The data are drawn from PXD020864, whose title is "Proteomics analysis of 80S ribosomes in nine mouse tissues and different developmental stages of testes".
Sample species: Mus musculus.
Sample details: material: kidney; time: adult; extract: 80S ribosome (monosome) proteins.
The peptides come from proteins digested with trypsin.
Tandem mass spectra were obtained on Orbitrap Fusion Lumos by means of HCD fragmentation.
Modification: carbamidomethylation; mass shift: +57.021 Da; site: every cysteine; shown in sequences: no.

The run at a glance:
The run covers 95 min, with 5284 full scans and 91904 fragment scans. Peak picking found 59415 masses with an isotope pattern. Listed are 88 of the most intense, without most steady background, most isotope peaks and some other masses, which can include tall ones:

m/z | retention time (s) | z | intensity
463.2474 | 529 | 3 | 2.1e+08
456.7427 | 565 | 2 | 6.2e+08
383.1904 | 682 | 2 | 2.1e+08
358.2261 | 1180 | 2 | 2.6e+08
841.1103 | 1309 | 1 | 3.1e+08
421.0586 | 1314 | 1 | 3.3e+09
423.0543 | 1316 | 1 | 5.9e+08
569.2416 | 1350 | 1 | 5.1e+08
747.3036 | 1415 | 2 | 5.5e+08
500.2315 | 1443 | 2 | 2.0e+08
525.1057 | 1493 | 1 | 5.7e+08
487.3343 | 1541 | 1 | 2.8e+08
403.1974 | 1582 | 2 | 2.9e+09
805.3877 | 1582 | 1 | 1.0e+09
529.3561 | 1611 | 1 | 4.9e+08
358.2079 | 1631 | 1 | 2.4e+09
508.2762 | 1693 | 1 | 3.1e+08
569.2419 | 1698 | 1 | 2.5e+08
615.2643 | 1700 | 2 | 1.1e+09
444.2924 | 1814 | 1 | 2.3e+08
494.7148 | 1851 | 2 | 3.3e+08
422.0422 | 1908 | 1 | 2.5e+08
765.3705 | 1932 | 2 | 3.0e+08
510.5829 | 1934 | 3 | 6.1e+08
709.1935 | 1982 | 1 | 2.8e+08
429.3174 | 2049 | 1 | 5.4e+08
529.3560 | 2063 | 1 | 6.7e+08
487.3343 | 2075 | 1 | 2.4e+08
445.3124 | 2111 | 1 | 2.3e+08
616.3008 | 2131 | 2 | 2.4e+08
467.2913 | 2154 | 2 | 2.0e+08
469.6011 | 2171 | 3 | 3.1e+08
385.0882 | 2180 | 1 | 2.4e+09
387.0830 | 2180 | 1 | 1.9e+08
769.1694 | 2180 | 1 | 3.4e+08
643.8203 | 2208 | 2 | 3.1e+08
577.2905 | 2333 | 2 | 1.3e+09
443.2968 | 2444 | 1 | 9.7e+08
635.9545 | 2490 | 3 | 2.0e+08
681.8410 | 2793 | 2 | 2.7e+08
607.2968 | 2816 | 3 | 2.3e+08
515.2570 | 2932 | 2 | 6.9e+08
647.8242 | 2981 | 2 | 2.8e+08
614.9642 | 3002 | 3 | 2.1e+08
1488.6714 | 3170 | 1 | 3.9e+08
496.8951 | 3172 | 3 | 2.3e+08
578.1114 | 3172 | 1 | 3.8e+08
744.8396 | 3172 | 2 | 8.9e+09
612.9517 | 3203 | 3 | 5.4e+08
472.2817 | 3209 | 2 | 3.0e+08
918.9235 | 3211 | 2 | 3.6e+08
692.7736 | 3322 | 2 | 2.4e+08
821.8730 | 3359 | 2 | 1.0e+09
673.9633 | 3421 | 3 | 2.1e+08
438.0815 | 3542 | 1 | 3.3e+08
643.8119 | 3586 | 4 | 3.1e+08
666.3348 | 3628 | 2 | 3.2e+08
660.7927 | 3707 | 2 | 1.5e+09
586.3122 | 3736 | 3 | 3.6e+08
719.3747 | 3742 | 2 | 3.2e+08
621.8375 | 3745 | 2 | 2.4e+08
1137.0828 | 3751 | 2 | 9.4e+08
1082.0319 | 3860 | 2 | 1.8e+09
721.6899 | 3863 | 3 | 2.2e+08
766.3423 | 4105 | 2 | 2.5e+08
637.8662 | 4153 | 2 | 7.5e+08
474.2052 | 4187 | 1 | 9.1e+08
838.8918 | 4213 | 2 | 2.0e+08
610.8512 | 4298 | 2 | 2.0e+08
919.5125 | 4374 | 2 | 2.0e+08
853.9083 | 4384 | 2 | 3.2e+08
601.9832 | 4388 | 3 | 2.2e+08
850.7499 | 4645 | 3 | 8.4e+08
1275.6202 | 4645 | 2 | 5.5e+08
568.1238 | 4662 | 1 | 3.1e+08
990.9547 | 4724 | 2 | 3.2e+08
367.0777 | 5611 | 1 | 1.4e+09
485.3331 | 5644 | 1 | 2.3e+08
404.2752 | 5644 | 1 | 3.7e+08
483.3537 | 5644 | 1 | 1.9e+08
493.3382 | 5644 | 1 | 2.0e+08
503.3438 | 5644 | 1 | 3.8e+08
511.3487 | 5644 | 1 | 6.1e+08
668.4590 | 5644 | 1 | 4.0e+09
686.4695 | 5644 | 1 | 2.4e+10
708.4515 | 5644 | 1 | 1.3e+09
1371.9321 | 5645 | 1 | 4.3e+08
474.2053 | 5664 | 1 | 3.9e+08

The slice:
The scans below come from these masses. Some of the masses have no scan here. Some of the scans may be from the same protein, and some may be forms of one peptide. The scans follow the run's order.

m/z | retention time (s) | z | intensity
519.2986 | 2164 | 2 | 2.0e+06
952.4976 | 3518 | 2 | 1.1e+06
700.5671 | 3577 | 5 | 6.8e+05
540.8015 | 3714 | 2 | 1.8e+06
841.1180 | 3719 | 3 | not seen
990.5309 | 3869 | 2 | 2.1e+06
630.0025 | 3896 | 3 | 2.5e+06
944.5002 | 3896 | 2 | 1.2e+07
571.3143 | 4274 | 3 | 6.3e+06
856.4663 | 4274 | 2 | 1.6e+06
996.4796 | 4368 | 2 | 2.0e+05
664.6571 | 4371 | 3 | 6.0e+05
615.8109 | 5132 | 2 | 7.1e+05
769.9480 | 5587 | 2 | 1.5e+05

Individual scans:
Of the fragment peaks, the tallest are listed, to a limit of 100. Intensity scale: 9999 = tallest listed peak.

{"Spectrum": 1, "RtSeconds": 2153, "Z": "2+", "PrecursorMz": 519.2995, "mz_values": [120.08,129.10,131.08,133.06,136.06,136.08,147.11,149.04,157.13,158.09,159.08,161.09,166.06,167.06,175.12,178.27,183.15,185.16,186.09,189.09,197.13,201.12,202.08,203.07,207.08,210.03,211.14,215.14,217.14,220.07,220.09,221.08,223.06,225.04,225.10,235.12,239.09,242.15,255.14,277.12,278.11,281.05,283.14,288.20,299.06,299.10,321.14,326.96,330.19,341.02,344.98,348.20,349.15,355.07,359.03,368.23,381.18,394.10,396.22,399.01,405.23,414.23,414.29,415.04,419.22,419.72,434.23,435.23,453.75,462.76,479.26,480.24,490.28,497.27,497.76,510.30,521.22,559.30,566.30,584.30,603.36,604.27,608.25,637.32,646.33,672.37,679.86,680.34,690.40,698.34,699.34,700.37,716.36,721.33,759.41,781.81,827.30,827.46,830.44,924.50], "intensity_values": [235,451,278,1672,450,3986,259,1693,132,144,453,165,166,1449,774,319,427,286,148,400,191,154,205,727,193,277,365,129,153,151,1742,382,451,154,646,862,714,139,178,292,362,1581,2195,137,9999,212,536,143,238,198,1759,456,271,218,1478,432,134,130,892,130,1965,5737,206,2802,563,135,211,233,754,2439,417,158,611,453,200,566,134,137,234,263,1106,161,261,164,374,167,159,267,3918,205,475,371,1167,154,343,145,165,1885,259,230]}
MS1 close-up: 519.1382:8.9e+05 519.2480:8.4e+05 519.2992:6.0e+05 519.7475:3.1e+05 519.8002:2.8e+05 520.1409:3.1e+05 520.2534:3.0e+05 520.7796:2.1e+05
Fragment matches: 175.12 -> y1 | 288.20 -> y2 | 490.28 -> y4 | 603.36 -> y5 | 690.40 -> y6 | 827.46 -> y7 | 414.23 -> y7^2+ | 924.50 -> y8 | 462.76 -> y8^2+ | 211.14 -> b2 | 348.20 -> b3 | 435.23 -> b4 | 158.09 -> y1-NH3 | 405.23 -> y7-H2O^2+ | 453.75 -> y8-H2O^2+ | 330.19 -> b3-H2O | 183.15 -> a2 | 510.30 -> precursor-H2O^2+
Putative peptide: LPHSLAMIR (confidence 0.99)

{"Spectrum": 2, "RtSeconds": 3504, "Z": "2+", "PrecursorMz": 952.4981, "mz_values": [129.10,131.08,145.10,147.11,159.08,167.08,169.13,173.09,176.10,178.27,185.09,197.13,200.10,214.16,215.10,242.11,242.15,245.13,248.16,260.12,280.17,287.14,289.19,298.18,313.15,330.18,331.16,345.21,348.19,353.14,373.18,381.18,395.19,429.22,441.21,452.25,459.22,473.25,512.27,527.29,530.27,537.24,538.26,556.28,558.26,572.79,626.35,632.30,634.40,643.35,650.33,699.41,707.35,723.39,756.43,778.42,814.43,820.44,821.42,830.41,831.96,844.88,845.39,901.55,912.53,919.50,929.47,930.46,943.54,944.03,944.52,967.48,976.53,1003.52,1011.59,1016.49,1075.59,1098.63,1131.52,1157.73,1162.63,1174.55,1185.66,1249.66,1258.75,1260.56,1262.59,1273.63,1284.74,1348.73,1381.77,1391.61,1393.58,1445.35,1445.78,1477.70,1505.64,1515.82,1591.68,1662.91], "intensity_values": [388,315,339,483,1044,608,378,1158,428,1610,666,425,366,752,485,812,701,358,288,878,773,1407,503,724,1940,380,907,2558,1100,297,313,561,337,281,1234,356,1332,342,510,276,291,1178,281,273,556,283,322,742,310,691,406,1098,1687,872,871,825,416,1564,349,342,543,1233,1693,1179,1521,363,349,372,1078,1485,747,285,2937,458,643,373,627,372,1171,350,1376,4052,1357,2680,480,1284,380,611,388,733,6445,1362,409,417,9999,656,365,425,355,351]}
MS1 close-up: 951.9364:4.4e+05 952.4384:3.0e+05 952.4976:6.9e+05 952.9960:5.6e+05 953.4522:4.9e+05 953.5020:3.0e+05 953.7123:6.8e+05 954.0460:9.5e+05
Fragment matches: 537.24 -> y5 | 650.33 -> y6 | 707.35 -> y7 | 820.44 -> y8 | 919.50 -> y9 | 976.53 -> y10 | 1075.59 -> y11 | 1162.63 -> y12 | 1249.66 -> y13 | 1348.73 -> y14 | 1445.78 -> y15 | 723.39 -> y15^2+ | 173.09 -> b2 | 260.12 -> b3 | 331.16 -> b4 | 459.22 -> b5 | 556.28 -> b6 | 473.25 -> y5-CH4SO | 756.43 -> y8-CH4SO | 912.53 -> y10-CH4SO | 1011.59 -> y11-CH4SO | 1098.63 -> y12-CH4SO | 1185.66 -> y13-CH4SO | 1284.74 -> y14-CH4SO | 1381.77 -> y15-CH4SO | 778.42 -> y16-H2O^2+ | 814.43 -> y17-NH3^2+ | 242.11 -> b3-H2O | 313.15 -> b4-H2O | 441.21 -> b5-H2O | 538.26 -> b6-H2O | 967.48 -> b11-H2O | 145.10 -> a2 | 287.14 -> internal-SAQ
Putative peptide: TASAQPVSSVGVLGLGTM[+15.9949]GR (confidence 0.99)
Probably mixed in: VDPSLMEDSDDGPSLPTK [z=2] - 147.11 -> y1 | 215.10 -> b2 | 248.16 -> y2 | 345.21 -> y3 | 512.27 -> b5 | 699.41 -> y7 | 1016.49 -> y10 | 1131.52 -> y11 | 1260.56 -> y12 | 1391.61 -> y13

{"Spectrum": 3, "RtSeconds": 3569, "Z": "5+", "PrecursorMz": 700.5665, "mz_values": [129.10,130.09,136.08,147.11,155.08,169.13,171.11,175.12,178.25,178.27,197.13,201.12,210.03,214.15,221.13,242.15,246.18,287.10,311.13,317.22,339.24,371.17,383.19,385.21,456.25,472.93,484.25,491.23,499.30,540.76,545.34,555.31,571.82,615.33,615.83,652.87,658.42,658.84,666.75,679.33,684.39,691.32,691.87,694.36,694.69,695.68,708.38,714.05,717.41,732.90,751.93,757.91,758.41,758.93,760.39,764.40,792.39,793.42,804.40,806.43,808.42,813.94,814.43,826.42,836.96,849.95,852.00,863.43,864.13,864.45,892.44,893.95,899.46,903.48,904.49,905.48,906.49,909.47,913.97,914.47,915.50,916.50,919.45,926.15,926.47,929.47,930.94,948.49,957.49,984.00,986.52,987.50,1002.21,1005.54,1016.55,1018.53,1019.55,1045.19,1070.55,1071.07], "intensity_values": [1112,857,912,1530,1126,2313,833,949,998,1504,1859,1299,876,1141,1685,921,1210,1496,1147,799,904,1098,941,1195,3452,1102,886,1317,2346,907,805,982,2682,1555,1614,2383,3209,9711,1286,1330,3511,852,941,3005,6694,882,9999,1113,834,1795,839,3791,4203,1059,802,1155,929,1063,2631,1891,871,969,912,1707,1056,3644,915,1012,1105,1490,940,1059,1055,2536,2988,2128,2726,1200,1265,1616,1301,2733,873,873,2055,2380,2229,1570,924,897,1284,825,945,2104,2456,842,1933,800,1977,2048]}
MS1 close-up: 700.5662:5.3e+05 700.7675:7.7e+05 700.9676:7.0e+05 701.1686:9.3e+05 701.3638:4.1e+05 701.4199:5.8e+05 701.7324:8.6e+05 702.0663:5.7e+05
Fragment matches: 147.11 -> y1 | 246.18 -> y2 | 571.82 -> y10^2+ | 615.33 -> y11^2+ | 658.84 -> y12^2+ | 708.38 -> y13^2+ | 757.91 -> y14^2+ | 793.42 -> y15^2+ | 836.96 -> y16^2+ | 986.52 -> y19^2+ | 1070.55 -> y21^2+ | 714.05 -> y21^3+ | 826.42 -> y24^3+ | 864.13 -> y25^3+ | 171.11 -> b2 | 909.47 -> b9 | 764.40 -> b15^2+ | 813.94 -> b16^2+ | 913.97 -> b18^2+ | 957.49 -> b19^2+ | 129.10 -> y1-H2O | 130.09 -> y1-NH3 | 892.44 -> b9-NH3 | 1005.54 -> b10-NH3 | 948.49 -> b19-H2O^2+ | 984.00 -> b20-H2O^2+ | 242.15 -> internal-AVA | 383.19 -> internal-GPVE | 385.21 -> internal-ALAE | 615.83 -> y11^2+ 13C | 758.41 -> y14^2+ 13C | 914.47 -> b18^2+ 13C
Putative peptide: IGPVEVENALAEHPAVAESAVVSSPDKDRGEVVK (confidence 0.90)

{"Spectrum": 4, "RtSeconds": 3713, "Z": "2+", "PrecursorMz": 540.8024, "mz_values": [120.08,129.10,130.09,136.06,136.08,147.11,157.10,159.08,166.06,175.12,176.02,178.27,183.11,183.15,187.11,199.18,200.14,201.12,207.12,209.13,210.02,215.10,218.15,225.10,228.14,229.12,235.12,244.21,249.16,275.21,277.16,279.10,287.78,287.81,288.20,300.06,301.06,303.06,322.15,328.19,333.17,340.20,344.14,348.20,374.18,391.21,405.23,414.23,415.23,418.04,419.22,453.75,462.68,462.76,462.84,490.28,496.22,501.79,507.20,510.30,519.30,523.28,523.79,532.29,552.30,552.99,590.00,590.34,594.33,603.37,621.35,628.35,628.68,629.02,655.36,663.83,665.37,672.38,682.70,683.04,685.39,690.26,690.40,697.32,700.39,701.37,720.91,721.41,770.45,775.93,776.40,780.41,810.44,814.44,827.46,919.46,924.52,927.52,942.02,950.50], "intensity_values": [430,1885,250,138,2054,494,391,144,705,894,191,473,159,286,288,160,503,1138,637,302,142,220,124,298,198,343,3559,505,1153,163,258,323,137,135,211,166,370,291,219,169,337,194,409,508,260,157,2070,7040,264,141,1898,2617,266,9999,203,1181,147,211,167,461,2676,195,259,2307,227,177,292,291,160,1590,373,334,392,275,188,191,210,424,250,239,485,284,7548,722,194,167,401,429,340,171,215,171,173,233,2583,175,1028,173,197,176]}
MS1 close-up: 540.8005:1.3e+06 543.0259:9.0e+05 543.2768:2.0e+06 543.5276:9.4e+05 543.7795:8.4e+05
Relative to scan 1, this peptide measures about 43.01 Da heavier. The peaks in common include that scan's y2, y4, y5, y6, y7, y7^2+, y8 and y8^2+. Moved by the same mass: that scan's b3 to 391.21.
Fragment matches: 175.12 -> y1 | 288.20 -> y2 | 490.28 -> y4 | 603.37 -> y5 | 690.40 -> y6 | 827.46 -> y7 | 414.23 -> y7^2+ | 924.52 -> y8 | 462.76 -> y8^2+ | 157.10 -> b1 | 391.21 -> b3 | 453.75 -> b8^2+ | 672.38 -> y6-H2O | 810.44 -> y7-NH3 | 405.23 -> y7-H2O^2+ | 129.10 -> a1 | 532.29 -> precursor-NH3^2+ | 183.11 -> internal-SL-H2O | 201.12 -> internal-SL | 207.12 -> internal-PH-CO | 225.10 -> internal-HS | 235.12 -> internal-PH | 322.15 -> internal-PHS
Putative peptide: [+43.0058]-LPHSLAMIR (confidence 0.85)

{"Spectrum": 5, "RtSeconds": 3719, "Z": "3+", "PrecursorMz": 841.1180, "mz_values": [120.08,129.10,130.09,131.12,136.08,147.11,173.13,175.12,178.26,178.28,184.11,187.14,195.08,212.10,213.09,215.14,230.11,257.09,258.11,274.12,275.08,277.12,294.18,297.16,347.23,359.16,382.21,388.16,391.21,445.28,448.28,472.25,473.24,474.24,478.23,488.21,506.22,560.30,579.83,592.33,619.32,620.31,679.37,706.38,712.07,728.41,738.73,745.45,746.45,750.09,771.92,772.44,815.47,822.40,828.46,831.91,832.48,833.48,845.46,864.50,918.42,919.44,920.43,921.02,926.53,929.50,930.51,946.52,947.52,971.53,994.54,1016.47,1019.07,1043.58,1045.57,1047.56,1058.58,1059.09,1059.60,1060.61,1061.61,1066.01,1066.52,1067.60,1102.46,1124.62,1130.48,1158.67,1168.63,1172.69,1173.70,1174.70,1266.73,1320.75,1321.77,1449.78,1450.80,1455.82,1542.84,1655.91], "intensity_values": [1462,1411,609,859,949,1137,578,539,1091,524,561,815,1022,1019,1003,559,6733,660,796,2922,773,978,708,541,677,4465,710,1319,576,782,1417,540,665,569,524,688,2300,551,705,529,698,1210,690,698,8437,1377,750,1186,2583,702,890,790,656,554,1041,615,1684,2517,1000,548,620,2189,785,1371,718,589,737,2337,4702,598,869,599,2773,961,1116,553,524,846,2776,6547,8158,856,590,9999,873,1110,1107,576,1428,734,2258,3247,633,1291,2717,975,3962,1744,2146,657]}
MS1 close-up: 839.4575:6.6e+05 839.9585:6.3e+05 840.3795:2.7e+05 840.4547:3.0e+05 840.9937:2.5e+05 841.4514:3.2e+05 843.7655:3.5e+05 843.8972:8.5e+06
Fragment matches: 147.11 -> y1 | 445.28 -> y4 | 560.30 -> y5 | 815.47 -> y7 | 1045.57 -> y9 | 1158.67 -> y10 | 579.83 -> y10^2+ | 1455.82 -> y13 | 728.41 -> y13^2+ | 1542.84 -> y14 | 771.92 -> y14^2+ | 1655.91 -> y15 | 828.46 -> y15^2+ | 921.02 -> y17^2+ | 1019.07 -> y19^2+ | 1067.60 -> y20^2+ | 712.07 -> y20^3+ | 1124.62 -> y21^2+ | 274.12 -> b2 | 388.16 -> b3 | 1066.52 -> b10 | 129.10 -> y1-H2O | 130.09 -> y1-NH3 | 1058.58 -> y20-H2O^2+ | 1059.09 -> y20-NH3^2+ | 294.18 -> internal-PPV | 382.21 -> internal-PVNA
Putative peptide: LCNPPVNAISPTVITEVRN[+0.9840]GLQK (confidence 0.95)

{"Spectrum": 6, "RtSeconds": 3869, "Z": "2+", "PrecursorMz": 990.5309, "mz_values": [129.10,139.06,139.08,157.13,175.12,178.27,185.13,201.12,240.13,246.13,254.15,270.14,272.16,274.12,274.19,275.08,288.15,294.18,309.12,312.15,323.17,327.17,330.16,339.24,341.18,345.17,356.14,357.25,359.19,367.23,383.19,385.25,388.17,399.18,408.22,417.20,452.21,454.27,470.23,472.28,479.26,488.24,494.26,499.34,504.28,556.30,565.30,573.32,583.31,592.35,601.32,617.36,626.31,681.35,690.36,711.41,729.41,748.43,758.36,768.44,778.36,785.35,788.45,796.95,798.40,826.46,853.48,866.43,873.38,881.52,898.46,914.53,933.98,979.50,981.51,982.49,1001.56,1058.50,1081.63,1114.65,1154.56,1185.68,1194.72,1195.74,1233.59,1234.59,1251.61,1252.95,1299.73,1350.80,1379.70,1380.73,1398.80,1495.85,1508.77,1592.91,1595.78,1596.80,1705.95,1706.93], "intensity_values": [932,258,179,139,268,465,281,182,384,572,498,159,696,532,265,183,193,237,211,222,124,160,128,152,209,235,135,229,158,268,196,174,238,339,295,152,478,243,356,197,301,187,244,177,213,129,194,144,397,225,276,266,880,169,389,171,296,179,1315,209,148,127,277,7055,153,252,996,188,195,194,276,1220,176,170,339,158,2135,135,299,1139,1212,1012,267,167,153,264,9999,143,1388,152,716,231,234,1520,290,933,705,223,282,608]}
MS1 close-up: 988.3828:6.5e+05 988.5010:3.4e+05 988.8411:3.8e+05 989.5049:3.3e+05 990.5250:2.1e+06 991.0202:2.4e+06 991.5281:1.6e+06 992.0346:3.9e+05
Compared with scan 5, the neutral mass is about 541.28 Da lighter. Shared peaks include that scan's b2 and b3. Moved by the same mass: that scan's y7 to 274.19 (y2 here), y9 to 504.28 (y4 here), y13 to 914.53 (y8 here), y14 to 1001.56 (y9 here), y15 to 1114.65 (y10 here).
Fragment matches: 175.12 -> y1 | 274.19 -> y2 | 504.28 -> y4 | 617.36 -> y5 | 914.53 -> y8 | 1001.56 -> y9 | 1114.65 -> y10 | 1185.68 -> y11 | 1299.73 -> y12 | 1398.80 -> y13 | 1495.85 -> y14 | 748.43 -> y14^2+ | 1592.91 -> y15 | 796.95 -> y15^2+ | 1706.93 -> y16 | 933.98 -> y17^2+ | 274.12 -> b2 | 388.17 -> b3 | 681.35 -> b6 | 866.43 -> b8 | 979.50 -> b9 | 788.45 -> y15-NH3^2+ | 778.36 -> b7-NH3 | 246.13 -> a2 | 981.51 -> precursor-H2O^2+ | 254.15 -> internal-AIS-H2O | 272.16 -> internal-AIS | 294.18 -> internal-PPV | 312.15 -> internal-TEV-H2O | 330.16 -> internal-TEV | 408.22 -> internal-NPPV | 479.26 -> internal-PPVNA | 592.35 -> internal-PPVNAI
Putative peptide: LCNPPVNAISPTVITEVR (confidence 0.99)

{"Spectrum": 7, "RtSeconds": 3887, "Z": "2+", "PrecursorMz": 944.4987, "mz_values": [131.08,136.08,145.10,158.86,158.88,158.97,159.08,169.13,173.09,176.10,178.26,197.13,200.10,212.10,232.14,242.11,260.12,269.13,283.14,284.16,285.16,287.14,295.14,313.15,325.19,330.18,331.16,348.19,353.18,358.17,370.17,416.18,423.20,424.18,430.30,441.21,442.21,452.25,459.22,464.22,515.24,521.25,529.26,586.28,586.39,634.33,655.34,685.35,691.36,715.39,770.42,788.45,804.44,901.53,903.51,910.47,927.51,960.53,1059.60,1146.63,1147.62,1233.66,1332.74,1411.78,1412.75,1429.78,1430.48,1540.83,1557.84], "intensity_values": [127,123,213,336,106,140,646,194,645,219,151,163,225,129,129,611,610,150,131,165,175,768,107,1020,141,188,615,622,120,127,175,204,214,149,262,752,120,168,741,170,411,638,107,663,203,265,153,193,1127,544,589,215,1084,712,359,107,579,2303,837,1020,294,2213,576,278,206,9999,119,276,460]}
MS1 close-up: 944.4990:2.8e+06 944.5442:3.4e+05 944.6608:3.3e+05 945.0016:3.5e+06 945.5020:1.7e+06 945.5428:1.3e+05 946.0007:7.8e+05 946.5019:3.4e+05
Against scan 2, the neutral mass is about 16.00 Da lighter. Shared peaks include that scan's b2, b3, b4 and b5. Shifted by that mass: that scan's y5 to 521.25, y6 to 634.33, y7 to 691.36, y8 to 804.44, y9 to 903.51.
Fragment matches: 232.14 -> y2 | 464.22 -> y4 | 521.25 -> y5 | 634.33 -> y6 | 691.36 -> y7 | 804.44 -> y8 | 903.51 -> y9 | 960.53 -> y10 | 1059.60 -> y11 | 1146.63 -> y12 | 1233.66 -> y13 | 1332.74 -> y14 | 1429.78 -> y15 | 715.39 -> y15^2+ | 1557.84 -> y16 | 173.09 -> b2 | 260.12 -> b3 | 331.16 -> b4 | 459.22 -> b5 | 655.34 -> b7 | 1411.78 -> y15-H2O | 1412.75 -> y15-NH3 | 770.42 -> y16-H2O^2+ | 242.11 -> b3-H2O | 313.15 -> b4-H2O | 441.21 -> b5-H2O | 910.47 -> b10-H2O | 145.10 -> a2 | 131.08 -> internal-AS-CO | 159.08 -> internal-AS | 169.13 -> internal-PV-CO | 197.13 -> internal-PV | 200.10 -> internal-AQ | 269.13 -> internal-SAQ-H2O | 284.16 -> internal-PVS | 287.14 -> internal-SAQ | 325.19 -> internal-QPV | 358.17 -> internal-ASAQ
Putative peptide: TASAQPVSSVGVLGLGTMGR (confidence 0.99)

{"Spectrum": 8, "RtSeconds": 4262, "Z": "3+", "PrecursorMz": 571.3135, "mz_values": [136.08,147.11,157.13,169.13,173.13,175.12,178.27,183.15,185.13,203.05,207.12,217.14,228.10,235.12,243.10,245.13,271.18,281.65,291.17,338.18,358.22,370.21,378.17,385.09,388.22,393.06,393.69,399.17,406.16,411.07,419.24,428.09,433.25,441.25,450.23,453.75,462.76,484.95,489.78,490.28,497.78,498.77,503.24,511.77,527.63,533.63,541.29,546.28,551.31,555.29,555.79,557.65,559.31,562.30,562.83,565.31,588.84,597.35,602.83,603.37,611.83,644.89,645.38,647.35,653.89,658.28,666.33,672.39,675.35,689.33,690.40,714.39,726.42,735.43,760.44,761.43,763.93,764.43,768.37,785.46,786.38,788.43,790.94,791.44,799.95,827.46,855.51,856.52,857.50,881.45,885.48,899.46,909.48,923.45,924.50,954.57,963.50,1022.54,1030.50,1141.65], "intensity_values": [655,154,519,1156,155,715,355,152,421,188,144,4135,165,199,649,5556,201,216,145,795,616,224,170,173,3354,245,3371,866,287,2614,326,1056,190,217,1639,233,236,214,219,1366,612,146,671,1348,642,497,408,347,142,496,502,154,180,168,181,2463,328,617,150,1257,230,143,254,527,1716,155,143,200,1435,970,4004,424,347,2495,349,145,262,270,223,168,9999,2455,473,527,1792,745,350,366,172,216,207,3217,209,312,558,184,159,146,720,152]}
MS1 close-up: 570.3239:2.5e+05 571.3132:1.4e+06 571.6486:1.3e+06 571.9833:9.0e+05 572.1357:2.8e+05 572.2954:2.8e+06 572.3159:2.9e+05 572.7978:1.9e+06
Compared with scan 1, the neutral mass is about 674.33 Da heavier. The peaks in common include that scan's y1, y4, y5, y6, y7, y8 and y8^2+. Shifted by that mass: that scan's b2 to 885.48 (b7 here), b3 to 1022.54 (b8 here).
Fragment matches: 175.12 -> y1 | 419.24 -> y3 | 490.28 -> y4 | 603.37 -> y5 | 690.40 -> y6 | 827.46 -> y7 | 924.50 -> y8 | 462.76 -> y8^2+ | 597.35 -> y10^2+ | 653.89 -> y11^2+ | 735.43 -> y12^2+ | 799.95 -> y13^2+ | 243.10 -> b2 | 406.16 -> b3 | 675.35 -> b5 | 338.18 -> b5^2+ | 788.43 -> b6 | 885.48 -> b7 | 1022.54 -> b8 | 511.77 -> b8^2+ | 555.29 -> b9^2+ | 611.83 -> b10^2+ | 647.35 -> b11^2+ | 271.18 -> y2-NH3 | 672.39 -> y6-H2O | 453.75 -> y8-H2O^2+ | 588.84 -> y10-NH3^2+ | 644.89 -> y11-H2O^2+ | 645.38 -> y11-NH3^2+ | 726.42 -> y12-H2O^2+ | 790.94 -> y13-H2O^2+ | 791.44 -> y13-NH3^2+ | 546.28 -> b9-H2O^2+ | 602.83 -> b10-H2O^2+ | 378.17 -> a3 | 565.31 -> precursor-H2O^3+ | 433.25 -> internal-YLR | 562.30 -> internal-EYLR | 136.08 -> Imm-Y | 555.79 -> b9^2+ 13C
Putative peptide: [+42.0106]-AEYLRLPHSLAMIR (confidence 0.99)
Probably mixed in: IMLPWDPSGK [z=2] - 147.11 -> y1 | 245.13 -> b2 | 291.17 -> y3 | 358.22 -> b3 | 388.22 -> y4 | 503.24 -> y5 | 689.33 -> y6 | 786.38 -> y7 | 899.46 -> y8 | 1030.50 -> y9

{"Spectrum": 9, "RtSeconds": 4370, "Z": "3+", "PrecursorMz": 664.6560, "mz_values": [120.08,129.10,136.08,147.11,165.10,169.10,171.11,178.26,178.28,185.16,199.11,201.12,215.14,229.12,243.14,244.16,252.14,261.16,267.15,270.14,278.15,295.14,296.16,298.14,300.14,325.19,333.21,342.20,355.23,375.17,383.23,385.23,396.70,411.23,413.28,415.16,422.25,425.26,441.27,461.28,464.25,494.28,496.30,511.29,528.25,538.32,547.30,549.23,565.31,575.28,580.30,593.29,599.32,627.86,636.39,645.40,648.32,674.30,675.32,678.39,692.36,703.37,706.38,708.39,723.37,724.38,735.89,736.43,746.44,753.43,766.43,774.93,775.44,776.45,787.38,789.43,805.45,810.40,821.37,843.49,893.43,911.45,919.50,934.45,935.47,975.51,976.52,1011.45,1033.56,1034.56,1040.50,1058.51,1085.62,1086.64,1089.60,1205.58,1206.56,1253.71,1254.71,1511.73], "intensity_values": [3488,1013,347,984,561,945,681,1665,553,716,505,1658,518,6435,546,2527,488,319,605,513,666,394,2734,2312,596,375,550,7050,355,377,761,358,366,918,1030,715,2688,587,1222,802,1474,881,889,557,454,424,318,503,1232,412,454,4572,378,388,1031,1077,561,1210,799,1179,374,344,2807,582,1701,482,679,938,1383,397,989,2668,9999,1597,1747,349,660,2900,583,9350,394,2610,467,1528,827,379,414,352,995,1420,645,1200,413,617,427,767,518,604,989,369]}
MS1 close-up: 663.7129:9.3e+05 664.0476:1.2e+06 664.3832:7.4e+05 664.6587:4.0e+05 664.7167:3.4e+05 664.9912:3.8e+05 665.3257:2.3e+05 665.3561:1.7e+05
Fragment matches: 147.11 -> y1 | 244.16 -> y2 | 464.25 -> y4 | 723.37 -> y7 | 810.40 -> y8 | 911.45 -> y9 | 1058.51 -> y10 | 1205.58 -> y11 | 375.17 -> b3 | 674.30 -> b6 | 787.38 -> b7 | 934.45 -> b8 | 129.10 -> y1-H2O | 396.70 -> y8-H2O^2+ | 893.43 -> y9-H2O | 1040.50 -> y10-H2O | 300.14 -> internal-PMA | 415.16 -> internal-DPMA | 120.08 -> Imm-F | 136.08 -> Imm-Y
Putative peptide: MKDPMAIFFTSGTTGYPK (confidence 0.99)

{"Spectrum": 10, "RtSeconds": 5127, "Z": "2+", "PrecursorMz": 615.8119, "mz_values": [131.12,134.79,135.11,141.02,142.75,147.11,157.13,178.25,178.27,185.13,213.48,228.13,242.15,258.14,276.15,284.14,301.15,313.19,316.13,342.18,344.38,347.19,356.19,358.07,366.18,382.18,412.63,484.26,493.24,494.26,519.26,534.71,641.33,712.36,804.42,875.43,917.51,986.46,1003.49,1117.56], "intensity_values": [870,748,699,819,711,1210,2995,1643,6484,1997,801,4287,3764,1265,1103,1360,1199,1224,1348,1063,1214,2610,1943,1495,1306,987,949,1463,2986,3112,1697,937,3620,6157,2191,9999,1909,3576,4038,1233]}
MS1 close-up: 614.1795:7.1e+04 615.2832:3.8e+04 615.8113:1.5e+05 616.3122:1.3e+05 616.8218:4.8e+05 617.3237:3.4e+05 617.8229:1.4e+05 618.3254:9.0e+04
Fragment matches: 147.11 -> y1 | 276.15 -> y2 | 347.19 -> y3 | 494.26 -> y4 | 641.33 -> y5 | 712.36 -> y6 | 875.43 -> y7 | 1003.49 -> y8 | 228.13 -> b2 | 356.19 -> b3 | 519.26 -> b4 | 258.14 -> y2-H2O | 986.46 -> y8-NH3 | 493.24 -> y8-H2O^2+ | 242.15 -> internal-LQ | 366.18 -> internal-AFF | 382.18 -> internal-YAF
Putative peptide: [+43.0058]-ALQYAFFAEK (confidence 0.85)

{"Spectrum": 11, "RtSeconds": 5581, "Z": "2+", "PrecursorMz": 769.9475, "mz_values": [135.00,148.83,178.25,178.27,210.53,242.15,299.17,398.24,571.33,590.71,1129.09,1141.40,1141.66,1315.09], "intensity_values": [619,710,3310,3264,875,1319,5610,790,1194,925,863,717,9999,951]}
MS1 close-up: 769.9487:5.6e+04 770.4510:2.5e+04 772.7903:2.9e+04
Fragment matches: 1141.66 -> y11 | 571.33 -> y11^2+ | 242.15 -> b2 | 299.17 -> b3 | 398.24 -> b4
Putative peptide: [+43.0058]-VVGVPVALDLITSGR (confidence 0.40)

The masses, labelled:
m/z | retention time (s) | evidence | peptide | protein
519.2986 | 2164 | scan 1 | LPHSLAMIR | Ehhadh
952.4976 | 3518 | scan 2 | TASAQPVSSVGVLGLGTM[+15.9949]GR | Ehhadh
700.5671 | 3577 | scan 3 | IGPVEVENALAEHPAVAESAVVSSPDKDRGEVVK | Acsm1
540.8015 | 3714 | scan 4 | [+43.0058]-LPHSLAMIR | Ehhadh
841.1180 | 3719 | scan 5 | LCNPPVNAISPTVITEVRN[+0.9840]GLQK | Ehhadh
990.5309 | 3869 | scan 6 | LCNPPVNAISPTVITEVR | Ehhadh
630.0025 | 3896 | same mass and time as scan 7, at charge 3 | TASAQPVSSVGVLGLGTMGR | Ehhadh
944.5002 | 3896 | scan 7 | TASAQPVSSVGVLGLGTMGR | Ehhadh
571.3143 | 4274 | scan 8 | [+42.0106]-AEYLRLPHSLAMIR | Ehhadh
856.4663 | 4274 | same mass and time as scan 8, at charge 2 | [+42.0106]-AEYLRLPHSLAMIR | Ehhadh
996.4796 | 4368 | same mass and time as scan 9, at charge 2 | MKDPMAIFFTSGTTGYPK | Acsm1
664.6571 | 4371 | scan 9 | MKDPMAIFFTSGTTGYPK | Acsm1
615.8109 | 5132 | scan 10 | [+43.0058]-ALQYAFFAEK | Ehhadh
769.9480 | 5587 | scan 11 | [+43.0058]-VVGVPVALDLITSGR (only a guess) | Ehhadh, if the peptide is right

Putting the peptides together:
- Scans 1, 2, 4, 5, 6, 7, 8 and 10: 6 peptides of Peroxisomal bifunctional enzyme (Ehhadh, Q9DBM2). These scans cover residues 2-38, 265-274 and 289-308 of its 718 residues. Scan 11 may belong here too.
- Scans 3 and 9: 2 peptides of Acyl-coenzyme A synthetase ACSM1, mitochondrial (Acsm1, Q91VA0). These scans cover residues 213-230 and 475-508 of its 573 residues.